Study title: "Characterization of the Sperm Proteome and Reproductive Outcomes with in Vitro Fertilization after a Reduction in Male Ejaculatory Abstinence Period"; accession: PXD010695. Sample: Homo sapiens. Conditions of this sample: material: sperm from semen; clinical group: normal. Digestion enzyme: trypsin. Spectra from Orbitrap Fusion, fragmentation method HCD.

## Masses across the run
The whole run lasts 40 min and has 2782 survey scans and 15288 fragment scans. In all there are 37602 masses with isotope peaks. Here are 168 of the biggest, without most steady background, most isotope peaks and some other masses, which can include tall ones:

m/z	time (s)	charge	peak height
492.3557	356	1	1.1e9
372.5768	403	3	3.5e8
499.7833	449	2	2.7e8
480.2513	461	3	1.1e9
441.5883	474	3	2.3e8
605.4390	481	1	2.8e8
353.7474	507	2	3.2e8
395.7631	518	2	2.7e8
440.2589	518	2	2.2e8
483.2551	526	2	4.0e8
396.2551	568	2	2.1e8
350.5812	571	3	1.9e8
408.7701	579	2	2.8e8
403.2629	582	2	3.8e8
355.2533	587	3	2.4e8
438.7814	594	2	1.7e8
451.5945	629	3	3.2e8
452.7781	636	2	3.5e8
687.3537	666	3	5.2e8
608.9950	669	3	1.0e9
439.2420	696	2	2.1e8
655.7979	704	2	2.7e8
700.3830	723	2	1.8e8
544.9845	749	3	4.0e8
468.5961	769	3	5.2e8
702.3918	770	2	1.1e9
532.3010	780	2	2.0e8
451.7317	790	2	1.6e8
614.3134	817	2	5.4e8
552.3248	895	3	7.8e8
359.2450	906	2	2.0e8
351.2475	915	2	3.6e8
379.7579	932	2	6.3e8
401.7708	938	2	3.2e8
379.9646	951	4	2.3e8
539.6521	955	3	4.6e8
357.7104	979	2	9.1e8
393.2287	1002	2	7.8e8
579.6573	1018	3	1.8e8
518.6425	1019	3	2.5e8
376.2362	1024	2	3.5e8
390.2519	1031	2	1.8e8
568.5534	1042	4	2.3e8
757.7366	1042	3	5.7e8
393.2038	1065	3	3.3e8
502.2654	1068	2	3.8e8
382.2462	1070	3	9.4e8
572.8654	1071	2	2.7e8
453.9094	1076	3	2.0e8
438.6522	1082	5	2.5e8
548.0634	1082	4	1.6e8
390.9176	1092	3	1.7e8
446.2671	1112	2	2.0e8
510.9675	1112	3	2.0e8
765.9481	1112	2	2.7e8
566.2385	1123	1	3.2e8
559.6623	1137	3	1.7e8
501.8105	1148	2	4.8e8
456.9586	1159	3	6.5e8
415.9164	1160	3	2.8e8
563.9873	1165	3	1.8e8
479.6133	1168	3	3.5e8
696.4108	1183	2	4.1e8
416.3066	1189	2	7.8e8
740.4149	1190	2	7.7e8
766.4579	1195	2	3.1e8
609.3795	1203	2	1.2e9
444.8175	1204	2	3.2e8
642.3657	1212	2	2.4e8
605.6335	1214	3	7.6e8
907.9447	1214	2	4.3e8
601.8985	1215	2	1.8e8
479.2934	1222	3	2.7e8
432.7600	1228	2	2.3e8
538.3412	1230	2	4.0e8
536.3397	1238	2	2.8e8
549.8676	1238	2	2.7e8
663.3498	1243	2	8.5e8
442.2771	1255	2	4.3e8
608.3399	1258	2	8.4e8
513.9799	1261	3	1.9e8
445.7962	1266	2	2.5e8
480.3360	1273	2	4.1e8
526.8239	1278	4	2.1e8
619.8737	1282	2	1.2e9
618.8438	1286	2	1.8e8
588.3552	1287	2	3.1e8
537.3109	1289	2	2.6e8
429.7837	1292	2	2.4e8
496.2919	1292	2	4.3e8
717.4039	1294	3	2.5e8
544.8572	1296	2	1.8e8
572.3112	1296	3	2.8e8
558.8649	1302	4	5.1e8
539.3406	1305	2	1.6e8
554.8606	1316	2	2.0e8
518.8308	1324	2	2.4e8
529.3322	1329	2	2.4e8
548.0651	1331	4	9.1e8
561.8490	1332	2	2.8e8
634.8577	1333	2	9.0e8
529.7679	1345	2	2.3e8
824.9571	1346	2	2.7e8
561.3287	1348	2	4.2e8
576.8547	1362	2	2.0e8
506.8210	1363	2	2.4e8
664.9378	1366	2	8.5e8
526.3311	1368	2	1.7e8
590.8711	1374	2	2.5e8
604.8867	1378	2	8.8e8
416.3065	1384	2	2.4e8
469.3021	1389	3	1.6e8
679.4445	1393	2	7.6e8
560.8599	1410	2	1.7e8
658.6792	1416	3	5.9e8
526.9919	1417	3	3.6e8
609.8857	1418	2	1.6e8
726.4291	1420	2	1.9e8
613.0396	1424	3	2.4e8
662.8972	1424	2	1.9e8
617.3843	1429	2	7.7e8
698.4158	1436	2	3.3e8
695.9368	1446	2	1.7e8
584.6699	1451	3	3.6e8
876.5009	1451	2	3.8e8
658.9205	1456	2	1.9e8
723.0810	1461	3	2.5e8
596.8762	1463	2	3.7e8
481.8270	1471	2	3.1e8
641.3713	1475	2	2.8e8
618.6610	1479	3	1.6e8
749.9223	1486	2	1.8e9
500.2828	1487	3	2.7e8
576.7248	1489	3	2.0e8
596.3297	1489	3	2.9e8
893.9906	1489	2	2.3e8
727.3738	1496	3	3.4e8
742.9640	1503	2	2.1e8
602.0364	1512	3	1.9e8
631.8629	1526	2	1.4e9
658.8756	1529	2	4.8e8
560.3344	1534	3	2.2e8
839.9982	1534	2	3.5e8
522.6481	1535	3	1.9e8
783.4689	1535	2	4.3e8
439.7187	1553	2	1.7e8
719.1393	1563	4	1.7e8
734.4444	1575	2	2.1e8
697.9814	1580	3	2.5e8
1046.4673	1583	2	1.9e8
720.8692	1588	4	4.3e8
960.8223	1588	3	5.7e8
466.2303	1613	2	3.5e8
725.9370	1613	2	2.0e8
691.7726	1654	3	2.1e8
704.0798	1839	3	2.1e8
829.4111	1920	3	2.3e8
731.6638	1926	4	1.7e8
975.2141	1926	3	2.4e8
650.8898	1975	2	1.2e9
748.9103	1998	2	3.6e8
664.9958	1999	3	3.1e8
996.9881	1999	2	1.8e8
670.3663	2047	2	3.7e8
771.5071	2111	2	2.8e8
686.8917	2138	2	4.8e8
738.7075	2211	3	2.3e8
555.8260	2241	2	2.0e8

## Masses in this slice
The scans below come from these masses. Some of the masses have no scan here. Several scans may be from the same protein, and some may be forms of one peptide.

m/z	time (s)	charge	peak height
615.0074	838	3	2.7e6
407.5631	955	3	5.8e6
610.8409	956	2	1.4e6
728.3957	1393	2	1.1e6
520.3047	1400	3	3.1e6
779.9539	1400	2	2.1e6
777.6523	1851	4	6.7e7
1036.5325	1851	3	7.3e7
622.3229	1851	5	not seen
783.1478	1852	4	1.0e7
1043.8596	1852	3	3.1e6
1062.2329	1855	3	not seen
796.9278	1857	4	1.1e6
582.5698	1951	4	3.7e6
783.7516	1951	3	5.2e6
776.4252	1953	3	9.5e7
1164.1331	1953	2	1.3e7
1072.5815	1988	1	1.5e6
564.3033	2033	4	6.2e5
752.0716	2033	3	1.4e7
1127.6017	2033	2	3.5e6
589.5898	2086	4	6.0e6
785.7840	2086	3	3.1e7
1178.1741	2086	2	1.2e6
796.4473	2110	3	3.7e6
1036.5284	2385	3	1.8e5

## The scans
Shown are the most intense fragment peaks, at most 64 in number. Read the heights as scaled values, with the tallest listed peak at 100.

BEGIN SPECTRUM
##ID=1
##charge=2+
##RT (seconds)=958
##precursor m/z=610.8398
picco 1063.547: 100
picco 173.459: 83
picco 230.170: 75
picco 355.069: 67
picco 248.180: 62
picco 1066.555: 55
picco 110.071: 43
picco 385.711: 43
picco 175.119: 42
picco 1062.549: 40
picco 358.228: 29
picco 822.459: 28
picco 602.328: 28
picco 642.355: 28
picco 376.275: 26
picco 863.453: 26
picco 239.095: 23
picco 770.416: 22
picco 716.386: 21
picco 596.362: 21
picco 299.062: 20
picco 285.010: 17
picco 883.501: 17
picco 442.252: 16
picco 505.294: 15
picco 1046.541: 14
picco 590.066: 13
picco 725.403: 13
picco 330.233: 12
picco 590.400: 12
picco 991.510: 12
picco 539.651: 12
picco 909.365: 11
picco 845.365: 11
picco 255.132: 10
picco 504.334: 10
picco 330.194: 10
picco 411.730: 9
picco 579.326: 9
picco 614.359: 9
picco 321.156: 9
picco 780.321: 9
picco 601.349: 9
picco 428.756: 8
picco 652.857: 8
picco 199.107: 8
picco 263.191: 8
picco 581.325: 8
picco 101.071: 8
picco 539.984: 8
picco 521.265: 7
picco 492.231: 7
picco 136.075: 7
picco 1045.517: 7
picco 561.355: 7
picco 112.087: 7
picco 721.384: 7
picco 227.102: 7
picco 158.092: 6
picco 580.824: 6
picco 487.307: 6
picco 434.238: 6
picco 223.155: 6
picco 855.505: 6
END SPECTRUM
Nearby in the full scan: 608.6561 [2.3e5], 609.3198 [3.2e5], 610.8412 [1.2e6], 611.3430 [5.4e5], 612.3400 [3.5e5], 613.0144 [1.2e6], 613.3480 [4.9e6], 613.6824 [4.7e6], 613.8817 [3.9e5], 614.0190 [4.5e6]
Putative peptide: [TMT6plex]-QFHQLYR
Estimated probability: 99%
Protein: Intraflagellar transport protein 27 homolog (IFT27, Q9BW83)
Assigned peaks: imm. Q 101.071, imm. H 110.071, imm. R-NH3 112.087, imm. Y 136.075, y1-NH3 158.092, y1 175.119, cleaved tag 230.170, y2-NH3 321.156, a1 330.233, b1 358.228, b4²⁺ 385.711, y3-NH3 434.238, b5²⁺ 442.252, b2 505.294, y4 579.326, precursor-NH3²⁺ 602.328, a3 614.359, b3 642.355, y5 716.386, b4 770.416, a5 855.505, y6 863.453, b5 883.501

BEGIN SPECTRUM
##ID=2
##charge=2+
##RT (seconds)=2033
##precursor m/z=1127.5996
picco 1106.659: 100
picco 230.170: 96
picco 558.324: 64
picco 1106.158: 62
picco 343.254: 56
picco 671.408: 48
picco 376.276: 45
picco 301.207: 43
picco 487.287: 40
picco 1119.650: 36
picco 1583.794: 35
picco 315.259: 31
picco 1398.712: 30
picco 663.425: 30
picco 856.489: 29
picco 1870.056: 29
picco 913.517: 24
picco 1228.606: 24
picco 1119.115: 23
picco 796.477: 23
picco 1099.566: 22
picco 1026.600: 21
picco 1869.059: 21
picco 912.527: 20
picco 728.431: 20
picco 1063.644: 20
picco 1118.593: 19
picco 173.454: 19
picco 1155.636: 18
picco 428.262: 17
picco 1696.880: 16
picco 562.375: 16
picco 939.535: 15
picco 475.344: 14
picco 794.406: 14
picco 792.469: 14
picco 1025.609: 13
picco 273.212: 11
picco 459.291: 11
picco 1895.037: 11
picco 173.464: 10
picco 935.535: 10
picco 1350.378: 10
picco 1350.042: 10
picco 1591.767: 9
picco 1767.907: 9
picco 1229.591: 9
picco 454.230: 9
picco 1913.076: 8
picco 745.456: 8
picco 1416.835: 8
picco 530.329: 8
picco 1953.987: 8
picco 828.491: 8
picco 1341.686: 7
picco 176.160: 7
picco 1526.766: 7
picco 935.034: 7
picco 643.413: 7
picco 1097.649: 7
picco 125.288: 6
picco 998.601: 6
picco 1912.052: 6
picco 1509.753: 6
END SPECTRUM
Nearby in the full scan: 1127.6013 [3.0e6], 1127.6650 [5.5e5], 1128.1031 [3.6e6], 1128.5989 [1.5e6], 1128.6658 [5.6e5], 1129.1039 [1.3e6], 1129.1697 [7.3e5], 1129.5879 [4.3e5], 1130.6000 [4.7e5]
Putative peptide: [TMT6plex]-AWALGQGLEC[Carbamidomethyl]FETSVK[TMT6plex]
Estimated probability: 99%
Protein: Intraflagellar transport protein 27 homolog (IFT27, Q9BW83)
Assigned peaks: cleaved tag 230.170, a1 273.212, b1 301.207, y1 376.276, a2 459.291, y2 475.344, b2 487.287, a3 530.329, b3 558.324, y3 562.375, a4 643.413, y4 663.425, b4 671.408, b5 728.431, y5 792.469, a6 828.491, b6 856.489, b7 913.517, y6 939.535, a8 998.601, b8 1026.600, y7 1099.566, precursor-H2O²⁺ 1118.593, b9 1155.636, y8 1228.606, y9 1341.686, y10 1398.712, y11-NH3 1509.753, y11 1526.766, y12 1583.794, b12 1591.767, y13 1696.880, y14 1767.907, y15 1953.987

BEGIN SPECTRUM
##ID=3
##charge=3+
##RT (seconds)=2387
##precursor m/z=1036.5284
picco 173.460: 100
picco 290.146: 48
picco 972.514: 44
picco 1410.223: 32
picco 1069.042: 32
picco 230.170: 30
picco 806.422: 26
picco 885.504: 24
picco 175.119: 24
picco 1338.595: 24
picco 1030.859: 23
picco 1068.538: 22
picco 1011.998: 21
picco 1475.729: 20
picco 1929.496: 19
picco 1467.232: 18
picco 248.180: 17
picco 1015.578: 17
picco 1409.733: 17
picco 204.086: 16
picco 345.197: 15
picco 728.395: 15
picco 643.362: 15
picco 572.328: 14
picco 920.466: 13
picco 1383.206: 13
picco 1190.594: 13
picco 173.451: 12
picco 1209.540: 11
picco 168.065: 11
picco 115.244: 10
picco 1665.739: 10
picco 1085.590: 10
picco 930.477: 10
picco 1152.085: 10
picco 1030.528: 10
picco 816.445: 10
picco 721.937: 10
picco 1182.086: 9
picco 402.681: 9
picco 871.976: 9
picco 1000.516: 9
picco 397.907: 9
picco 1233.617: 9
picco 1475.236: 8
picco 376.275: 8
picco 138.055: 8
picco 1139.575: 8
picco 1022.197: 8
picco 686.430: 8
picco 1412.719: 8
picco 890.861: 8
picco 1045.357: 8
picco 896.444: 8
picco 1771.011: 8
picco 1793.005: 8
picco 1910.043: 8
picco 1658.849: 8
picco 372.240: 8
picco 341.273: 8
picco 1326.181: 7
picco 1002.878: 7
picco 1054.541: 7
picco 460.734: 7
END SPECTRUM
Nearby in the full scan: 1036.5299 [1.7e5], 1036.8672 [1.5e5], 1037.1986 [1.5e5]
Putative peptide: [TMT6plex]-DINAYNC[Carbamidomethyl]EEPTEK[TMT6plex]LPFPIIDDR
Estimated probability: 99%
Protein: Peroxiredoxin-6 (PRDX6, P30041)
Assigned peaks: y1 175.119, cleaved tag 230.170, y2 290.146, b1 345.197, b3 572.328, b4 643.362, y10²⁺ 721.937, y6 728.395, b5 806.422, y13²⁺ 885.504, b6 920.466, y8 972.514, b13²⁺ 1011.998, precursor-H2O³⁺ 1030.528, precursor-NH3³⁺ 1030.859, b14²⁺ 1068.538, b14²⁺ iso1 1069.042, y9 1085.590, b16-NH3²⁺ 1182.086, b16²⁺ 1190.594, b8 1209.540, b9 1338.595, b20²⁺ 1409.733, b21²⁺ 1467.232, b12 1665.739

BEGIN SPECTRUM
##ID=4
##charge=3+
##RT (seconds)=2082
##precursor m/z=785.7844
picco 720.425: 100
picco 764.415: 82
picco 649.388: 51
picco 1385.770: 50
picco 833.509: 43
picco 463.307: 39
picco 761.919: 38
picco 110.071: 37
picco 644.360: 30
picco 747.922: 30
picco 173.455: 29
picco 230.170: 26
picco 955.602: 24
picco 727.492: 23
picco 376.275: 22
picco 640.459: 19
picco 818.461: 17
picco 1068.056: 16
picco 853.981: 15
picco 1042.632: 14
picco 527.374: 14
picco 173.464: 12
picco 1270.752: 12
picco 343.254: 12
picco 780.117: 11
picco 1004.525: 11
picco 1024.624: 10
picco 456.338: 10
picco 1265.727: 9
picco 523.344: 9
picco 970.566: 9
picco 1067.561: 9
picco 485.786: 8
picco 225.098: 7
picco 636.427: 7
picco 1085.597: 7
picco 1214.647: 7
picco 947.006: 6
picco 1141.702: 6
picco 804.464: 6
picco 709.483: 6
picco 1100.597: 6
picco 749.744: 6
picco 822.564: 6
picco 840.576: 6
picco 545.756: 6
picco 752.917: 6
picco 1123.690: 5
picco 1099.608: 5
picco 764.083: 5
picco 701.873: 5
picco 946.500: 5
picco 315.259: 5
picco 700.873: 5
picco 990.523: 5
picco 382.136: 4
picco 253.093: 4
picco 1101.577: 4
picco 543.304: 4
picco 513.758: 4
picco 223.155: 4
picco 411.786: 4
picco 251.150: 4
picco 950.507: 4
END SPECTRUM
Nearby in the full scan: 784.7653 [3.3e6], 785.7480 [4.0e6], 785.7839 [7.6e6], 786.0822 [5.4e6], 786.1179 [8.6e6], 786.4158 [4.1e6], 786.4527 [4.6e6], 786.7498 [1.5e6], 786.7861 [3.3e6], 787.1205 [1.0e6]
Putative peptide: [TMT6plex]-LIALSIDSVEDHLAWSK[TMT6plex]
Estimated probability: 99%
Protein: Peroxiredoxin-6 (PRDX6, P30041)
Assigned peaks: imm. H 110.071, y2-H2O²⁺ 223.155, internal DH-CO 225.098, cleaved tag 230.170, internal HL 251.150, internal DH 253.093, a1 315.259, b1 343.254, y1 376.275, internal EDH 382.136, b2 456.338, y2 463.307, y6²⁺ 485.786, b3 527.374, y7²⁺ 543.304, b4 640.459, y3 649.388, y10²⁺ 700.873, b5-H2O 709.483, y4 720.425, b5 727.492, b12-H2O²⁺ 752.917, b12²⁺ 761.919, b13²⁺ 818.461, b6-H2O 822.564, y5 833.509, b6 840.576, b14²⁺ 853.981, y15²⁺ 950.507, b7 955.602, y6 970.566, b8-H2O 1024.624, b8 1042.632, y7 1085.597, b9-H2O 1123.690, b9 1141.702, y8 1214.647, b10 1270.752, b11 1385.770

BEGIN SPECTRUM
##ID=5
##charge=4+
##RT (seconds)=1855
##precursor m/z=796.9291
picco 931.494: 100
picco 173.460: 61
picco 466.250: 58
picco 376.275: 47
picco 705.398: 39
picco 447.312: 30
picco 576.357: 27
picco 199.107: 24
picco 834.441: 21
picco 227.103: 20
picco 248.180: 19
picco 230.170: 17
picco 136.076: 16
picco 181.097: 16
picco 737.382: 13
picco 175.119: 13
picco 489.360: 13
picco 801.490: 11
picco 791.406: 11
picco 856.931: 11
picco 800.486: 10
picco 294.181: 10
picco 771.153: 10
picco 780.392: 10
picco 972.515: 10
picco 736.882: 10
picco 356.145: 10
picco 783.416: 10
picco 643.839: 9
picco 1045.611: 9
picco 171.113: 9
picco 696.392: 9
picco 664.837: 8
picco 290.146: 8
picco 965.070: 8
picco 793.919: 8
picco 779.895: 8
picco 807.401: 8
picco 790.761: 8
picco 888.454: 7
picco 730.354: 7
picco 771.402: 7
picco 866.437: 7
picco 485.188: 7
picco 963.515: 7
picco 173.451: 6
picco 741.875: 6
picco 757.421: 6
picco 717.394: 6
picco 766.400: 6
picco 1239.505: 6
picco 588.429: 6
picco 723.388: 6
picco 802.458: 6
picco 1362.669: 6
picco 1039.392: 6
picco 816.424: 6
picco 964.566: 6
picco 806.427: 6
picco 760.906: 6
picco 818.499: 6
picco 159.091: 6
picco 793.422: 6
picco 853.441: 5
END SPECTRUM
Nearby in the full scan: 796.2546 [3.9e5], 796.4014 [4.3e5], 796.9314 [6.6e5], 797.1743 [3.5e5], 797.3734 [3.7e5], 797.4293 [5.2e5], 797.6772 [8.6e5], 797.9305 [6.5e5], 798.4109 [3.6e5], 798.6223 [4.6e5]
Putative peptide: VATPVDWK[TMT6plex]DGDSVMVLPTIPEEEAK[TMT6plex]
Estimated probability: 90%
Protein: Peroxiredoxin-6 (PRDX6, P30041)
Assigned peaks: imm. W 159.091, b2 171.113, internal TP-H2O 181.097, internal TP 199.107, internal PE 227.103, cleaved tag 230.170, internal PEE 356.145, y1 376.275, y2 447.312, y6²⁺ 466.250, internal PEEE 485.188, y3 576.357, y4 705.398, b12-H2O²⁺ 741.875, b13-H2O²⁺ 791.406, y5-H2O 816.424, y5 834.441, b14-H2O²⁺ 856.931, y6 931.494, y16²⁺ 972.515

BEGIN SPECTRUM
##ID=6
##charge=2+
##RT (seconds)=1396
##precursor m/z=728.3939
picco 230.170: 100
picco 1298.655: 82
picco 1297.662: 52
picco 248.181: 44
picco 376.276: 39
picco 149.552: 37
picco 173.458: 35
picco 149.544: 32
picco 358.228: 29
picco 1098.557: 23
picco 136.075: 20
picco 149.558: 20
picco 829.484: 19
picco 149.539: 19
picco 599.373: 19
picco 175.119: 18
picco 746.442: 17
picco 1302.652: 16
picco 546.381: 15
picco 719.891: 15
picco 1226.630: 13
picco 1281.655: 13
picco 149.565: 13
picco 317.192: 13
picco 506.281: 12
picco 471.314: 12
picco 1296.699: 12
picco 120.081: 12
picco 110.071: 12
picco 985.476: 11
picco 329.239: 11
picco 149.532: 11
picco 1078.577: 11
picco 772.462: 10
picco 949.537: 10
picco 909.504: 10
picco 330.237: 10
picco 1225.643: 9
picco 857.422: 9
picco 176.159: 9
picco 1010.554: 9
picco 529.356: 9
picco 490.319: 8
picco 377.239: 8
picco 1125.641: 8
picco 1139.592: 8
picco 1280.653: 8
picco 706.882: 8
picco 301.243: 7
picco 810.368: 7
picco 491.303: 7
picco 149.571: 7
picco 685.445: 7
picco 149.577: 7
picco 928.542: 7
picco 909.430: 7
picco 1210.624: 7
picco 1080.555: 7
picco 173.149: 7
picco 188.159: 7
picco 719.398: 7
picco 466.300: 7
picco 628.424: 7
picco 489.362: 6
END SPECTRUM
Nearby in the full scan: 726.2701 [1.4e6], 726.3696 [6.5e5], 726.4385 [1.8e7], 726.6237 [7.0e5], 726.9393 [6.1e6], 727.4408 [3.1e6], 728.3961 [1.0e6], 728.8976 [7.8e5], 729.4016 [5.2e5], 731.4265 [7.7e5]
Putative peptide: [TMT6plex]-QLQFYTEAAR
Estimated probability: 99%
Protein: Coiled-coil and C2 domain-containing protein 1A (CC2D1A, Q6P1N0)
Assigned peaks: imm. F 120.081, imm. Y 136.075, y1 175.119, cleaved tag 230.170, y3 317.192, a1 330.237, b1 358.228, b2 471.314, b3 599.373, precursor-H2O²⁺ 719.398, precursor-NH3²⁺ 719.891, b4 746.442, y7 857.422, b5 909.504, y8 985.476, b6 1010.554, y9-H2O 1080.555, y9 1098.557, b7 1139.592, b8 1210.624, b9 1281.655
Apparently also in the isolation window: [TMT6plex]-FEC[Carbamidomethyl]GSVGLK[TMT6plex]/2 at m/z 727.91, with y1 376.276, y2 489.362, b2 506.281, y3 546.381, b5 810.368, b6 909.430, y7 949.537, y8 1078.577

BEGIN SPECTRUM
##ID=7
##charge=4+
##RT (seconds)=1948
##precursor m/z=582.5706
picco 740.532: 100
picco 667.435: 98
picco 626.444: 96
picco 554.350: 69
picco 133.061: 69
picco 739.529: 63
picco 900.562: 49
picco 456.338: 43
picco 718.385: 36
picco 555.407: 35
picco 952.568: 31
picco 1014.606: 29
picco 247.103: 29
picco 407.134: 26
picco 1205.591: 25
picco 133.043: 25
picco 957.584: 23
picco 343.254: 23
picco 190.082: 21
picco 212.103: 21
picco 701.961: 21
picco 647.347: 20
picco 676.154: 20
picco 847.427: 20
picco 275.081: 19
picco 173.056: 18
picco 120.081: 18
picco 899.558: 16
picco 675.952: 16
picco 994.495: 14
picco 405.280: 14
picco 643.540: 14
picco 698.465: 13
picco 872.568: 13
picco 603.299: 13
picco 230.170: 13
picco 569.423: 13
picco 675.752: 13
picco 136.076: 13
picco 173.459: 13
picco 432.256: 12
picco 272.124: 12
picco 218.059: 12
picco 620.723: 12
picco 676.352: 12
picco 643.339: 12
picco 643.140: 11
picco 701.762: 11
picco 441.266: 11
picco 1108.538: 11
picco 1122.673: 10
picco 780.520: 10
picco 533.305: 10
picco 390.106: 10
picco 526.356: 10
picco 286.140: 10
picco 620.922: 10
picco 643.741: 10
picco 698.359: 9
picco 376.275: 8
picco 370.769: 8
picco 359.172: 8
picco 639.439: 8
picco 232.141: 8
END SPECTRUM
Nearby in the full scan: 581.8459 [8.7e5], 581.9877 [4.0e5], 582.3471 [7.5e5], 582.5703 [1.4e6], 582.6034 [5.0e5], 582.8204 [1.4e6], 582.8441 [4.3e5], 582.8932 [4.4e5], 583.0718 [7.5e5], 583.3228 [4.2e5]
Putative peptide: [TMT6plex]-PGGLLLGDVAPNFEANTTVGR
Estimated probability: 99%
Protein: Peroxiredoxin-6 (PRDX6, P30041)
Assigned peaks: imm. F 120.081, cleaved tag 230.170, y2 232.141, internal GDV 272.124, internal LGD 286.140, internal PNF 359.172, y4 432.256, b3 441.266, a4 526.356, y5 533.305, b4 554.350, y11²⁺ 603.299, a5 639.439, y6 647.347, b5 667.435, y7 718.385, b6 780.520, y8 847.427, b8 952.568, y9 994.495, y10 1108.538, b10 1122.673, y11 1205.591

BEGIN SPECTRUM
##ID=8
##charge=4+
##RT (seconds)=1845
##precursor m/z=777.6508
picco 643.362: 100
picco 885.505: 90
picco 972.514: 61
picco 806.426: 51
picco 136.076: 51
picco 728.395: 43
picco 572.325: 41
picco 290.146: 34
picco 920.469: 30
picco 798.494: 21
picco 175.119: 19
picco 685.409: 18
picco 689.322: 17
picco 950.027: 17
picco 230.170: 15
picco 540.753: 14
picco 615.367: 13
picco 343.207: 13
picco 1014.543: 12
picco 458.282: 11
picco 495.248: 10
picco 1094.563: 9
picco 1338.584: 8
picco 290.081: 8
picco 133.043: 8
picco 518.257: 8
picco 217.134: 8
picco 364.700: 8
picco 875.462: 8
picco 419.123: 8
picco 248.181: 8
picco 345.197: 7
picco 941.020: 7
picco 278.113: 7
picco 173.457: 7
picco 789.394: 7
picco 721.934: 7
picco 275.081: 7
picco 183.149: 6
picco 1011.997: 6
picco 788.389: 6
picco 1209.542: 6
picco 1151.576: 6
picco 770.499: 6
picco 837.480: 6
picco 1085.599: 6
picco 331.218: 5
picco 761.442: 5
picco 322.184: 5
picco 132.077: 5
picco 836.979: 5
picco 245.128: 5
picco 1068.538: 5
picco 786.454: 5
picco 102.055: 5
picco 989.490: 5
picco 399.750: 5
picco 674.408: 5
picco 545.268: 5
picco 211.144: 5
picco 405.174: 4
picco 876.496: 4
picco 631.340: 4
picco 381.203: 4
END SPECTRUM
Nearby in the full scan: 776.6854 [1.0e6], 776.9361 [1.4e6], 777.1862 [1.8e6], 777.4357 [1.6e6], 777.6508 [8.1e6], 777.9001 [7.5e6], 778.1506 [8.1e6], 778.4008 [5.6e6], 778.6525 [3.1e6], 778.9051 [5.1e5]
The same neutral mass as scan 3, at another charge, but 9 min earlier. Shared peaks include scan 3's b14²⁺, y1, y2, y6, y8, y9, y10²⁺ and y13²⁺.
Putative peptide: [TMT6plex]-DINAYNC[Carbamidomethyl]EEPTEK[TMT6plex]LPFPIIDDR
Estimated probability: 99%
Protein: Peroxiredoxin-6 (PRDX6, P30041)
Assigned peaks: imm. E 102.055, imm. C(cam) 133.043, imm. Y 136.076, y1 175.119, internal LP-CO 183.149, internal LP 211.144, internal PF-CO 217.134, cleaved tag 230.170, internal PF 245.128, internal NC[Carbamidomethyl] 275.081, internal YN 278.113, internal C[Carbamidomethyl]E 290.081, y2 290.146, b1 345.197, y6²⁺ 364.700, y3 405.174, internal C[Carbamidomethyl]EE 419.123, b2 458.282, y4 518.257, b3 572.325, a4 615.367, y5 631.340, b4 643.362, internal PTEK[TMT6plex] 685.409, y10²⁺ 721.934, y6 728.395, y11²⁺ 786.454, b5-NH3 789.394, internal PTEK[TMT6plex]L 798.494, b5 806.426, y12²⁺ 836.979, y12²⁺ iso1 837.480, y7 875.462, y13-H2O²⁺ 876.496, y13²⁺ 885.505, b6 920.469, y14-H2O²⁺ 941.020, y14²⁺ 950.027, y8 972.514, b13²⁺ 1011.997, y15²⁺ 1014.543, b14²⁺ 1068.538, y9 1085.599, y16²⁺ 1094.563, y17²⁺ 1151.576, b8 1209.542, b9 1338.584

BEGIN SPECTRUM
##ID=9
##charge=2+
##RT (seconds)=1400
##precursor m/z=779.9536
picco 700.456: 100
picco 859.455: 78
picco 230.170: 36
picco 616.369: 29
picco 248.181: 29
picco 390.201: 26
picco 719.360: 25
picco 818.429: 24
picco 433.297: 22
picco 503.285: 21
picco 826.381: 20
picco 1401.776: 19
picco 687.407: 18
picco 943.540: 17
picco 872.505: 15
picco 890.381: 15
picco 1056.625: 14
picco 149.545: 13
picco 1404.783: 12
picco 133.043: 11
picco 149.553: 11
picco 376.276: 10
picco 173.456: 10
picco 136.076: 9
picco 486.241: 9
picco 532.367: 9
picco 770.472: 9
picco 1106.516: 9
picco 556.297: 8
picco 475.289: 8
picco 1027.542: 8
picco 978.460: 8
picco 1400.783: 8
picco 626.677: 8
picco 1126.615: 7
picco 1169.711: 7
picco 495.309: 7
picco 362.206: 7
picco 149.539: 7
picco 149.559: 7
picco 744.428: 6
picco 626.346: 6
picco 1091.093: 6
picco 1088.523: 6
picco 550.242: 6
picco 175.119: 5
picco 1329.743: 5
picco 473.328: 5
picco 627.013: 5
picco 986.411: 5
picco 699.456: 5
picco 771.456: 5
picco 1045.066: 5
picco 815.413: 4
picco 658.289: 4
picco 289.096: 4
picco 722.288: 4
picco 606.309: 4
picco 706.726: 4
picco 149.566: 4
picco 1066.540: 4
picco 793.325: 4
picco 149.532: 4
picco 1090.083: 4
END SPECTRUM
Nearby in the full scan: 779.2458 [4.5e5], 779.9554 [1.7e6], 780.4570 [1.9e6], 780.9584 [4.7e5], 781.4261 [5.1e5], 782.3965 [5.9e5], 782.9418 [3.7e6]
Putative peptide: [TMT6plex]-C[Carbamidomethyl]ILAGDPAVGK[TMT6plex]
Estimated probability: 99%
Protein: Intraflagellar transport protein 27 homolog (IFT27, Q9BW83)
Assigned peaks: imm. C(cam) 133.043, cleaved tag 230.170, a1 362.206, y1 376.276, b1 390.201, y2 433.297, a2 475.289, b2 503.285, y3 532.367, b3 616.369, b4 687.407, y5 700.456, b5 744.428, b6 859.455, y7 872.505, y8 943.540, b8 1027.542, y9 1056.625, b9 1126.615, y10 1169.711

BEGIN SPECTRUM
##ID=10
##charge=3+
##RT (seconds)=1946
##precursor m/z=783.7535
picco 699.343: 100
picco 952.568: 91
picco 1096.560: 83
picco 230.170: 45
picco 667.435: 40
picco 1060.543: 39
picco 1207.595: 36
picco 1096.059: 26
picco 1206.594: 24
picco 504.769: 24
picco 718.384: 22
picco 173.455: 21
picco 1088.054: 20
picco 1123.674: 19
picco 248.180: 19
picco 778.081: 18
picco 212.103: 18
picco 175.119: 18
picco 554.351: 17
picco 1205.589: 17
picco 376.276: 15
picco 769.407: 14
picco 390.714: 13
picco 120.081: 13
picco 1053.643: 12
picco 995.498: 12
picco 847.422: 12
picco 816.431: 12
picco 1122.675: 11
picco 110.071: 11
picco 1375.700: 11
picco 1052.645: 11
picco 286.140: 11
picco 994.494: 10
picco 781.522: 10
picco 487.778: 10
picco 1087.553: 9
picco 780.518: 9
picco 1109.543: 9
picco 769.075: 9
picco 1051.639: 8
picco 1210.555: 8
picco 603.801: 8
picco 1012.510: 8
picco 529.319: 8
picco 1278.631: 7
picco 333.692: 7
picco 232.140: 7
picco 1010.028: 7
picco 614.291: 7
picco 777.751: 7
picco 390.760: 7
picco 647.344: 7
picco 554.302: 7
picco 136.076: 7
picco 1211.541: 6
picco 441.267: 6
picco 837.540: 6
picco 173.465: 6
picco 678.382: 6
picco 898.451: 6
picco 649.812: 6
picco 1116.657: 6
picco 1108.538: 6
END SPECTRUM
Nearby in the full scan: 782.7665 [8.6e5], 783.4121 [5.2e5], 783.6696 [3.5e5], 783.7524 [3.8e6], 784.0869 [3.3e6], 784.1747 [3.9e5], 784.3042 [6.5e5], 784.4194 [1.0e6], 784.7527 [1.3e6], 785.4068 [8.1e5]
Putative peptide: no peptide assigned

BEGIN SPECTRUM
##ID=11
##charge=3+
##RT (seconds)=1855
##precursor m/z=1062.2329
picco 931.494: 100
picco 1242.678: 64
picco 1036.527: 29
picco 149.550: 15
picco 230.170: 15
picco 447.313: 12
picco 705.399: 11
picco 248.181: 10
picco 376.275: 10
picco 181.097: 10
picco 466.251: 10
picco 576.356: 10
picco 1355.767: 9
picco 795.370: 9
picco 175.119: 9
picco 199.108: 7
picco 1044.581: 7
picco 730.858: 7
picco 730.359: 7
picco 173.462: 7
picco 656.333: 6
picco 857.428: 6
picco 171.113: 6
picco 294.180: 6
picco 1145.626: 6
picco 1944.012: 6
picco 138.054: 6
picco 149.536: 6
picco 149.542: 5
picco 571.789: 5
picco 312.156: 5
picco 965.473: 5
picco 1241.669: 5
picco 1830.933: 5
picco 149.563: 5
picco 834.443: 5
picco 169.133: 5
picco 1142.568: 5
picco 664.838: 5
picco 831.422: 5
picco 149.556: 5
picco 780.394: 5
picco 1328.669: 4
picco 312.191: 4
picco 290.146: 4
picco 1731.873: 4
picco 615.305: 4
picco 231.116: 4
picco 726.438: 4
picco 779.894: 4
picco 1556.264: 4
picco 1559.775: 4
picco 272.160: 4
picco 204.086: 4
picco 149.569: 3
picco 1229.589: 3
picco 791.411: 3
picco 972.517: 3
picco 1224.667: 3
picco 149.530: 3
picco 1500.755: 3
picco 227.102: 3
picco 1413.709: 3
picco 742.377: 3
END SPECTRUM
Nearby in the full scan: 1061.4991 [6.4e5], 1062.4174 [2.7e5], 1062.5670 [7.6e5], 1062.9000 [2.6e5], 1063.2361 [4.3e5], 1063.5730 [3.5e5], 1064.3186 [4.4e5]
The same neutral mass as scan 5, in a different charge state and at about the same time. Shared peaks include that scan's y1, y2, y3, y4, y5, y6, y6²⁺ and y16²⁺.
Putative peptide: VATPVDWK[TMT6plex]DGDSVMVLPTIPEEEAK[TMT6plex]
Estimated probability: 99%
Protein: Peroxiredoxin-6 (PRDX6, P30041)
Assigned peaks: b2 171.113, internal TP-H2O 181.097, internal TP 199.108, internal PE 227.102, cleaved tag 230.170, internal VM 231.116, b3 272.160, internal LPT-H2O 294.180, internal PVD 312.156, internal LPT 312.191, y1 376.275, y2 447.313, y6²⁺ 466.251, y3 576.356, y4 705.399, b13-H2O²⁺ 791.411, y5 834.443, b14-NH3²⁺ 857.428, y6 931.494, y16²⁺ 972.517, y7 1044.581, y8 1145.626, b9 1241.669, y9 1242.678, y10 1355.767, b11 1413.709, b12 1500.755, y16 1944.012

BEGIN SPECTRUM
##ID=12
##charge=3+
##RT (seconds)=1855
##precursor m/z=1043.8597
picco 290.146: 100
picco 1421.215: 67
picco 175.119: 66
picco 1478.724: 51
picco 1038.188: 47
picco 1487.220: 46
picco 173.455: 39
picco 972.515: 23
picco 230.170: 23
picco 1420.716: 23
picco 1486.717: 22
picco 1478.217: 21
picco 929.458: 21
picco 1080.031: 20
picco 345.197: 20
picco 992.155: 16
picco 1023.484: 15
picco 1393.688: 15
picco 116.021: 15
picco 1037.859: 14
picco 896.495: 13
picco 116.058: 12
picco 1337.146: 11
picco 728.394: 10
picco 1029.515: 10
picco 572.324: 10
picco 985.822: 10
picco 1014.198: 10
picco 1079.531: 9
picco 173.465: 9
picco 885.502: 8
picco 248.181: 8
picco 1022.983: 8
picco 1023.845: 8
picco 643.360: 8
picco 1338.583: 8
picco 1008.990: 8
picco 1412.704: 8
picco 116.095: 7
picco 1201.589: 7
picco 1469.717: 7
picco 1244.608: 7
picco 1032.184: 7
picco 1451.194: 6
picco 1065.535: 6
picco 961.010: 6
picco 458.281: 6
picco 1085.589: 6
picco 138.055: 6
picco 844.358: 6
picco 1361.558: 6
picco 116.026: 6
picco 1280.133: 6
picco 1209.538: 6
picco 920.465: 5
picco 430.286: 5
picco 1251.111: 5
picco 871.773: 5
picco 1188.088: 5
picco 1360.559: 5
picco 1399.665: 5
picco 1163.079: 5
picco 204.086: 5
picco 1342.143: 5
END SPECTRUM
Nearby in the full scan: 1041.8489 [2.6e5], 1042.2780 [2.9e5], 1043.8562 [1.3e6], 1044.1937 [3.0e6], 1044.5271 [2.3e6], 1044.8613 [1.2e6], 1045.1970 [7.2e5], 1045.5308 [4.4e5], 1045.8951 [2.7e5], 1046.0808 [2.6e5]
Compared with scan 8, this peptide measures about 21.98 Da heavier. Recurring here: that scan's b6, b8, b9, y1, y2, y6, y8 and y9. Shifted by that mass, divided by the ion's charge: scan 8's b13²⁺ to 1022.983, b14²⁺ to 1079.531, y13²⁺ to 896.495, y14²⁺ to 961.010.
Putative peptide: [TMT6plex]-DINAYNC[Carbamidomethyl]EEPTEK[TMT6plex]LPFPIIDDR + a sodium ion in place of a proton (+21.982 Da) (site open)
Estimated probability: 90%
Protein: Peroxiredoxin-6 (PRDX6, P30041)
Assigned peaks: y1 175.119, cleaved tag 230.170, y2 290.146, b1 345.197, a2 430.286, b2 458.281, b3 572.324, b4 643.360, y6 728.394, y13²⁺ 896.495, b6 920.465, y14²⁺ 961.010, y8 972.515, b13²⁺ 1022.983, b13²⁺ iso1 1023.484, precursor-H2O³⁺ 1037.859, precursor-NH3³⁺ 1038.188, b14²⁺ 1079.531, b14²⁺ iso1 1080.031, y9 1085.589, b16²⁺ 1201.589, b8 1209.538, b9 1338.583, b20²⁺ 1420.716, b20²⁺ iso1 1421.215, b21-NH3²⁺ 1469.717, b21²⁺ 1478.217, b21²⁺ iso1 1478.724

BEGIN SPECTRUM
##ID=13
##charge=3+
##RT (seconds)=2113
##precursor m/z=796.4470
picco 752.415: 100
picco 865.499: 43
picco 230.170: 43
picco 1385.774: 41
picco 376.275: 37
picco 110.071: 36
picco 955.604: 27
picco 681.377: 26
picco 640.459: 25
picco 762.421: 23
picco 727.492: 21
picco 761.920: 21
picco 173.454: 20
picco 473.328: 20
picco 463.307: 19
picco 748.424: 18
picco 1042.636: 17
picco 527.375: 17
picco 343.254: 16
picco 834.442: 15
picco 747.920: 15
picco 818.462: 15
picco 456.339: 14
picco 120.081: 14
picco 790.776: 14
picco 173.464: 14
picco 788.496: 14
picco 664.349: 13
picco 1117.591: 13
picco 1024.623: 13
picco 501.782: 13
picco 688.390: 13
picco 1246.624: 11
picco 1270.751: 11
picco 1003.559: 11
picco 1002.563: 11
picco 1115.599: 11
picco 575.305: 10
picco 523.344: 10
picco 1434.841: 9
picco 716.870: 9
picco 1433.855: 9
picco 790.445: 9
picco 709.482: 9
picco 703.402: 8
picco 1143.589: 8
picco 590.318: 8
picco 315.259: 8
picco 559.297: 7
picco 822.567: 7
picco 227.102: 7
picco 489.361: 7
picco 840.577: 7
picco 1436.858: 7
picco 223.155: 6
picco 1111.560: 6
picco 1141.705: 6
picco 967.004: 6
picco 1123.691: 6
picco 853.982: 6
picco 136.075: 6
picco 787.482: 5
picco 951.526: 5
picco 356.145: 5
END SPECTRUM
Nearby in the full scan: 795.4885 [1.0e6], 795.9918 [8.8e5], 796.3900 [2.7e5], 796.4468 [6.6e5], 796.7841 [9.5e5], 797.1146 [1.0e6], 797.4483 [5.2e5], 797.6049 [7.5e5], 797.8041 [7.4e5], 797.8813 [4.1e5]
Compared with scan 4, the neutral mass is about 31.99 Da heavier. Shared peaks include scan 4's b9, b10, b11, b12²⁺, b13²⁺, b14²⁺, y1 and y2. Shifted by that mass, divided by the ion's charge: that scan's y3 to 681.377, y4 to 752.415, y5 to 865.499, y6 to 1002.563, y6²⁺ to 501.782.
Putative peptide: [TMT6plex]-LIALSIDSVEDHLAW[Dioxidation]SK[TMT6plex]
Estimated probability: 90%
Protein: Peroxiredoxin-6 (PRDX6, P30041)
Assigned peaks: imm. H 110.071, y2-H2O²⁺ 223.155, cleaved tag 230.170, a1 315.259, b1 343.254, y1 376.275, b2 456.339, y2 463.307, y6²⁺ 501.782, b3 527.375, y7²⁺ 559.297, b4 640.459, y3-NH3 664.349, y3 681.377, b5-H2O 709.482, y10²⁺ 716.870, b5 727.492, y4 752.415, b12²⁺ 761.920, b12²⁺ iso1 762.421, precursor-H2O³⁺ 790.445, precursor-NH3³⁺ 790.776, b13²⁺ 818.462, b6-H2O 822.567, b6 840.577, b14²⁺ 853.982, y5 865.499, b7 955.604, y6 1002.563, y6 iso1 1003.559, b8-H2O 1024.623, b8 1042.636, y7 1117.591, b9-H2O 1123.691, b9 1141.705, y8 1246.624, b10 1270.751, b11 1385.774

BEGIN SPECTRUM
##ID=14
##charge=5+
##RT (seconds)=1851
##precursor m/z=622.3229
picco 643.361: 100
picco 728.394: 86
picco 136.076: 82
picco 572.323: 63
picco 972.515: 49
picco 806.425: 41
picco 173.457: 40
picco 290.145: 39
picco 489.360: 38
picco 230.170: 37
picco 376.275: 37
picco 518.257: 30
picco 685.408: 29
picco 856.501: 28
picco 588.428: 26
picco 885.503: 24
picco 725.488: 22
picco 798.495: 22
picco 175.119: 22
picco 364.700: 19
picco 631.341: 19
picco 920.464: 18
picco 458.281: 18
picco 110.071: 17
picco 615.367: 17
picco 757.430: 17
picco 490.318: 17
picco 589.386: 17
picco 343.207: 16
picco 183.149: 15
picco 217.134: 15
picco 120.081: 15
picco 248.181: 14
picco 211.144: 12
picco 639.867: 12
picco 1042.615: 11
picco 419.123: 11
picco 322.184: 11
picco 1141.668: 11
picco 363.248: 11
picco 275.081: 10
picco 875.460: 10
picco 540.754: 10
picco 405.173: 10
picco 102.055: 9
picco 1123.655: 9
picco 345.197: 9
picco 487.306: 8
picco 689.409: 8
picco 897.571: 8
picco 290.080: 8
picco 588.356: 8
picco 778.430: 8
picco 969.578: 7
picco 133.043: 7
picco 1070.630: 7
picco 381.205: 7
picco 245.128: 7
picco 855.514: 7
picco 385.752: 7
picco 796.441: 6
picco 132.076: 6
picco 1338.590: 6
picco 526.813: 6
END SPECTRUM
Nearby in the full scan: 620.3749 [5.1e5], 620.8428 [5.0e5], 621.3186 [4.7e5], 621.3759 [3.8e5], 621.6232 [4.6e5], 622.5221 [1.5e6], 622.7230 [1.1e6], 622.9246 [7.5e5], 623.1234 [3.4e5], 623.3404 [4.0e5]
The same neutral mass as scan 8, in a different charge state and at about the same time. The peaks in common include scan 8's y3, y4, y5, y6, y6²⁺, y7, y8 and y13²⁺.
Putative peptide: [TMT6plex]-DINAYNC[Carbamidomethyl]EEPTEK[TMT6plex]LPFPIIDDR
Estimated probability: 99%
Protein: Peroxiredoxin-6 (PRDX6, P30041)
Assigned peaks: imm. E 102.055, imm. F 120.081, imm. C(cam) 133.043, imm. Y 136.076, y1 175.119, internal LP-CO 183.149, internal LP 211.144, internal PF-CO 217.134, cleaved tag 230.170, internal PF 245.128, internal NC[Carbamidomethyl] 275.081, internal C[Carbamidomethyl]E 290.080, y2 290.145, b1 345.197, y6²⁺ 364.700, y3 405.173, internal C[Carbamidomethyl]EE 419.123, b2 458.281, internal EK[TMT6plex] 487.306, y4 518.257, b3 572.323, internal TEK[TMT6plex] 588.356, a4 615.367, y5 631.341, b4 643.361, internal PTEK[TMT6plex] 685.408, y6 728.394, a5 778.430, internal PTEK[TMT6plex]L 798.495, b5 806.425, y7 875.460, y13²⁺ 885.503, b6 920.464, y8 972.515, b9 1338.590
Apparently also in the isolation window: [TMT6plex]-LGEDIVITAHVLK[TMT6plex]/3 at m/z 622.72, with y1 376.275, y2 489.360, y3 588.428, y4 725.488, b5 757.430, b6 856.501, y6 897.571, b7 969.578, b8 1070.630, b9 1141.668

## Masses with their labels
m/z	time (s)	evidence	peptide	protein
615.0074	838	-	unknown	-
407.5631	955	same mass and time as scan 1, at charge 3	[TMT6plex]-QFHQLYR	IFT27
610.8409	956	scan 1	[TMT6plex]-QFHQLYR	IFT27
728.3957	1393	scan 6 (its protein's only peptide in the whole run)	[TMT6plex]-QLQFYTEAAR	CC2D1A (rests on one peptide)
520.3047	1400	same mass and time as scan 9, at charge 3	[TMT6plex]-C[Carbamidomethyl]ILAGDPAVGK[TMT6plex]	IFT27
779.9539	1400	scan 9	[TMT6plex]-C[Carbamidomethyl]ILAGDPAVGK[TMT6plex]	IFT27
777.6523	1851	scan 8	[TMT6plex]-DINAYNC[Carbamidomethyl]EEPTEK[TMT6plex]LPFPIIDDR	PRDX6
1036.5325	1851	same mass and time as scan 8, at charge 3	[TMT6plex]-DINAYNC[Carbamidomethyl]EEPTEK[TMT6plex]LPFPIIDDR	PRDX6
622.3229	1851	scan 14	[TMT6plex]-DINAYNC[Carbamidomethyl]EEPTEK[TMT6plex]LPFPIIDDR	PRDX6
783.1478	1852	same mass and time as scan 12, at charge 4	[TMT6plex]-DINAYNC[Carbamidomethyl]EEPTEK[TMT6plex]LPFPIIDDR, carrying a sodium ion in place of a proton (+21.982 Da) at an undetermined site	PRDX6
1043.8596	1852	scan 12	[TMT6plex]-DINAYNC[Carbamidomethyl]EEPTEK[TMT6plex]LPFPIIDDR with a sodium ion in place of a proton (+21.982 Da); the site is not settled	PRDX6
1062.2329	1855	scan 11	VATPVDWK[TMT6plex]DGDSVMVLPTIPEEEAK[TMT6plex]	PRDX6
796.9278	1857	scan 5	VATPVDWK[TMT6plex]DGDSVMVLPTIPEEEAK[TMT6plex]	PRDX6
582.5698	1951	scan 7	[TMT6plex]-PGGLLLGDVAPNFEANTTVGR	PRDX6
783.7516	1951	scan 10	unknown	-
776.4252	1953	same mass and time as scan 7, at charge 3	[TMT6plex]-PGGLLLGDVAPNFEANTTVGR	PRDX6
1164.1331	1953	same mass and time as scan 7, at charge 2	[TMT6plex]-PGGLLLGDVAPNFEANTTVGR	PRDX6
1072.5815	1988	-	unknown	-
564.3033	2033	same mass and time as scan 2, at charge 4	[TMT6plex]-AWALGQGLEC[Carbamidomethyl]FETSVK[TMT6plex]	IFT27
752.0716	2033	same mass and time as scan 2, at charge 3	[TMT6plex]-AWALGQGLEC[Carbamidomethyl]FETSVK[TMT6plex]	IFT27
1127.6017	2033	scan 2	[TMT6plex]-AWALGQGLEC[Carbamidomethyl]FETSVK[TMT6plex]	IFT27
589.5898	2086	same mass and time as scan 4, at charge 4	[TMT6plex]-LIALSIDSVEDHLAWSK[TMT6plex]	PRDX6
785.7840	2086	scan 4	[TMT6plex]-LIALSIDSVEDHLAWSK[TMT6plex]	PRDX6
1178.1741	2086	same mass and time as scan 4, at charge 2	[TMT6plex]-LIALSIDSVEDHLAWSK[TMT6plex]	PRDX6
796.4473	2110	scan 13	[TMT6plex]-LIALSIDSVEDHLAW[Dioxidation]SK[TMT6plex]	PRDX6
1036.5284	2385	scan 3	[TMT6plex]-DINAYNC[Carbamidomethyl]EEPTEK[TMT6plex]LPFPIIDDR	PRDX6

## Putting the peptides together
- Scans 1, 2 and 9: 3 peptides of Intraflagellar transport protein 27 homolog (IFT27, Q9BW83). These scans cover residues 8-18, 140-155 and 170-176 of its 186 residues.
- Scans 3, 4, 5, 7, 8, 11, 12, 13 and 14: 4 peptides of Peroxiredoxin-6 (PRDX6, P30041). These scans cover residues 2-22, 68-106 and 175-199 of its 224 residues.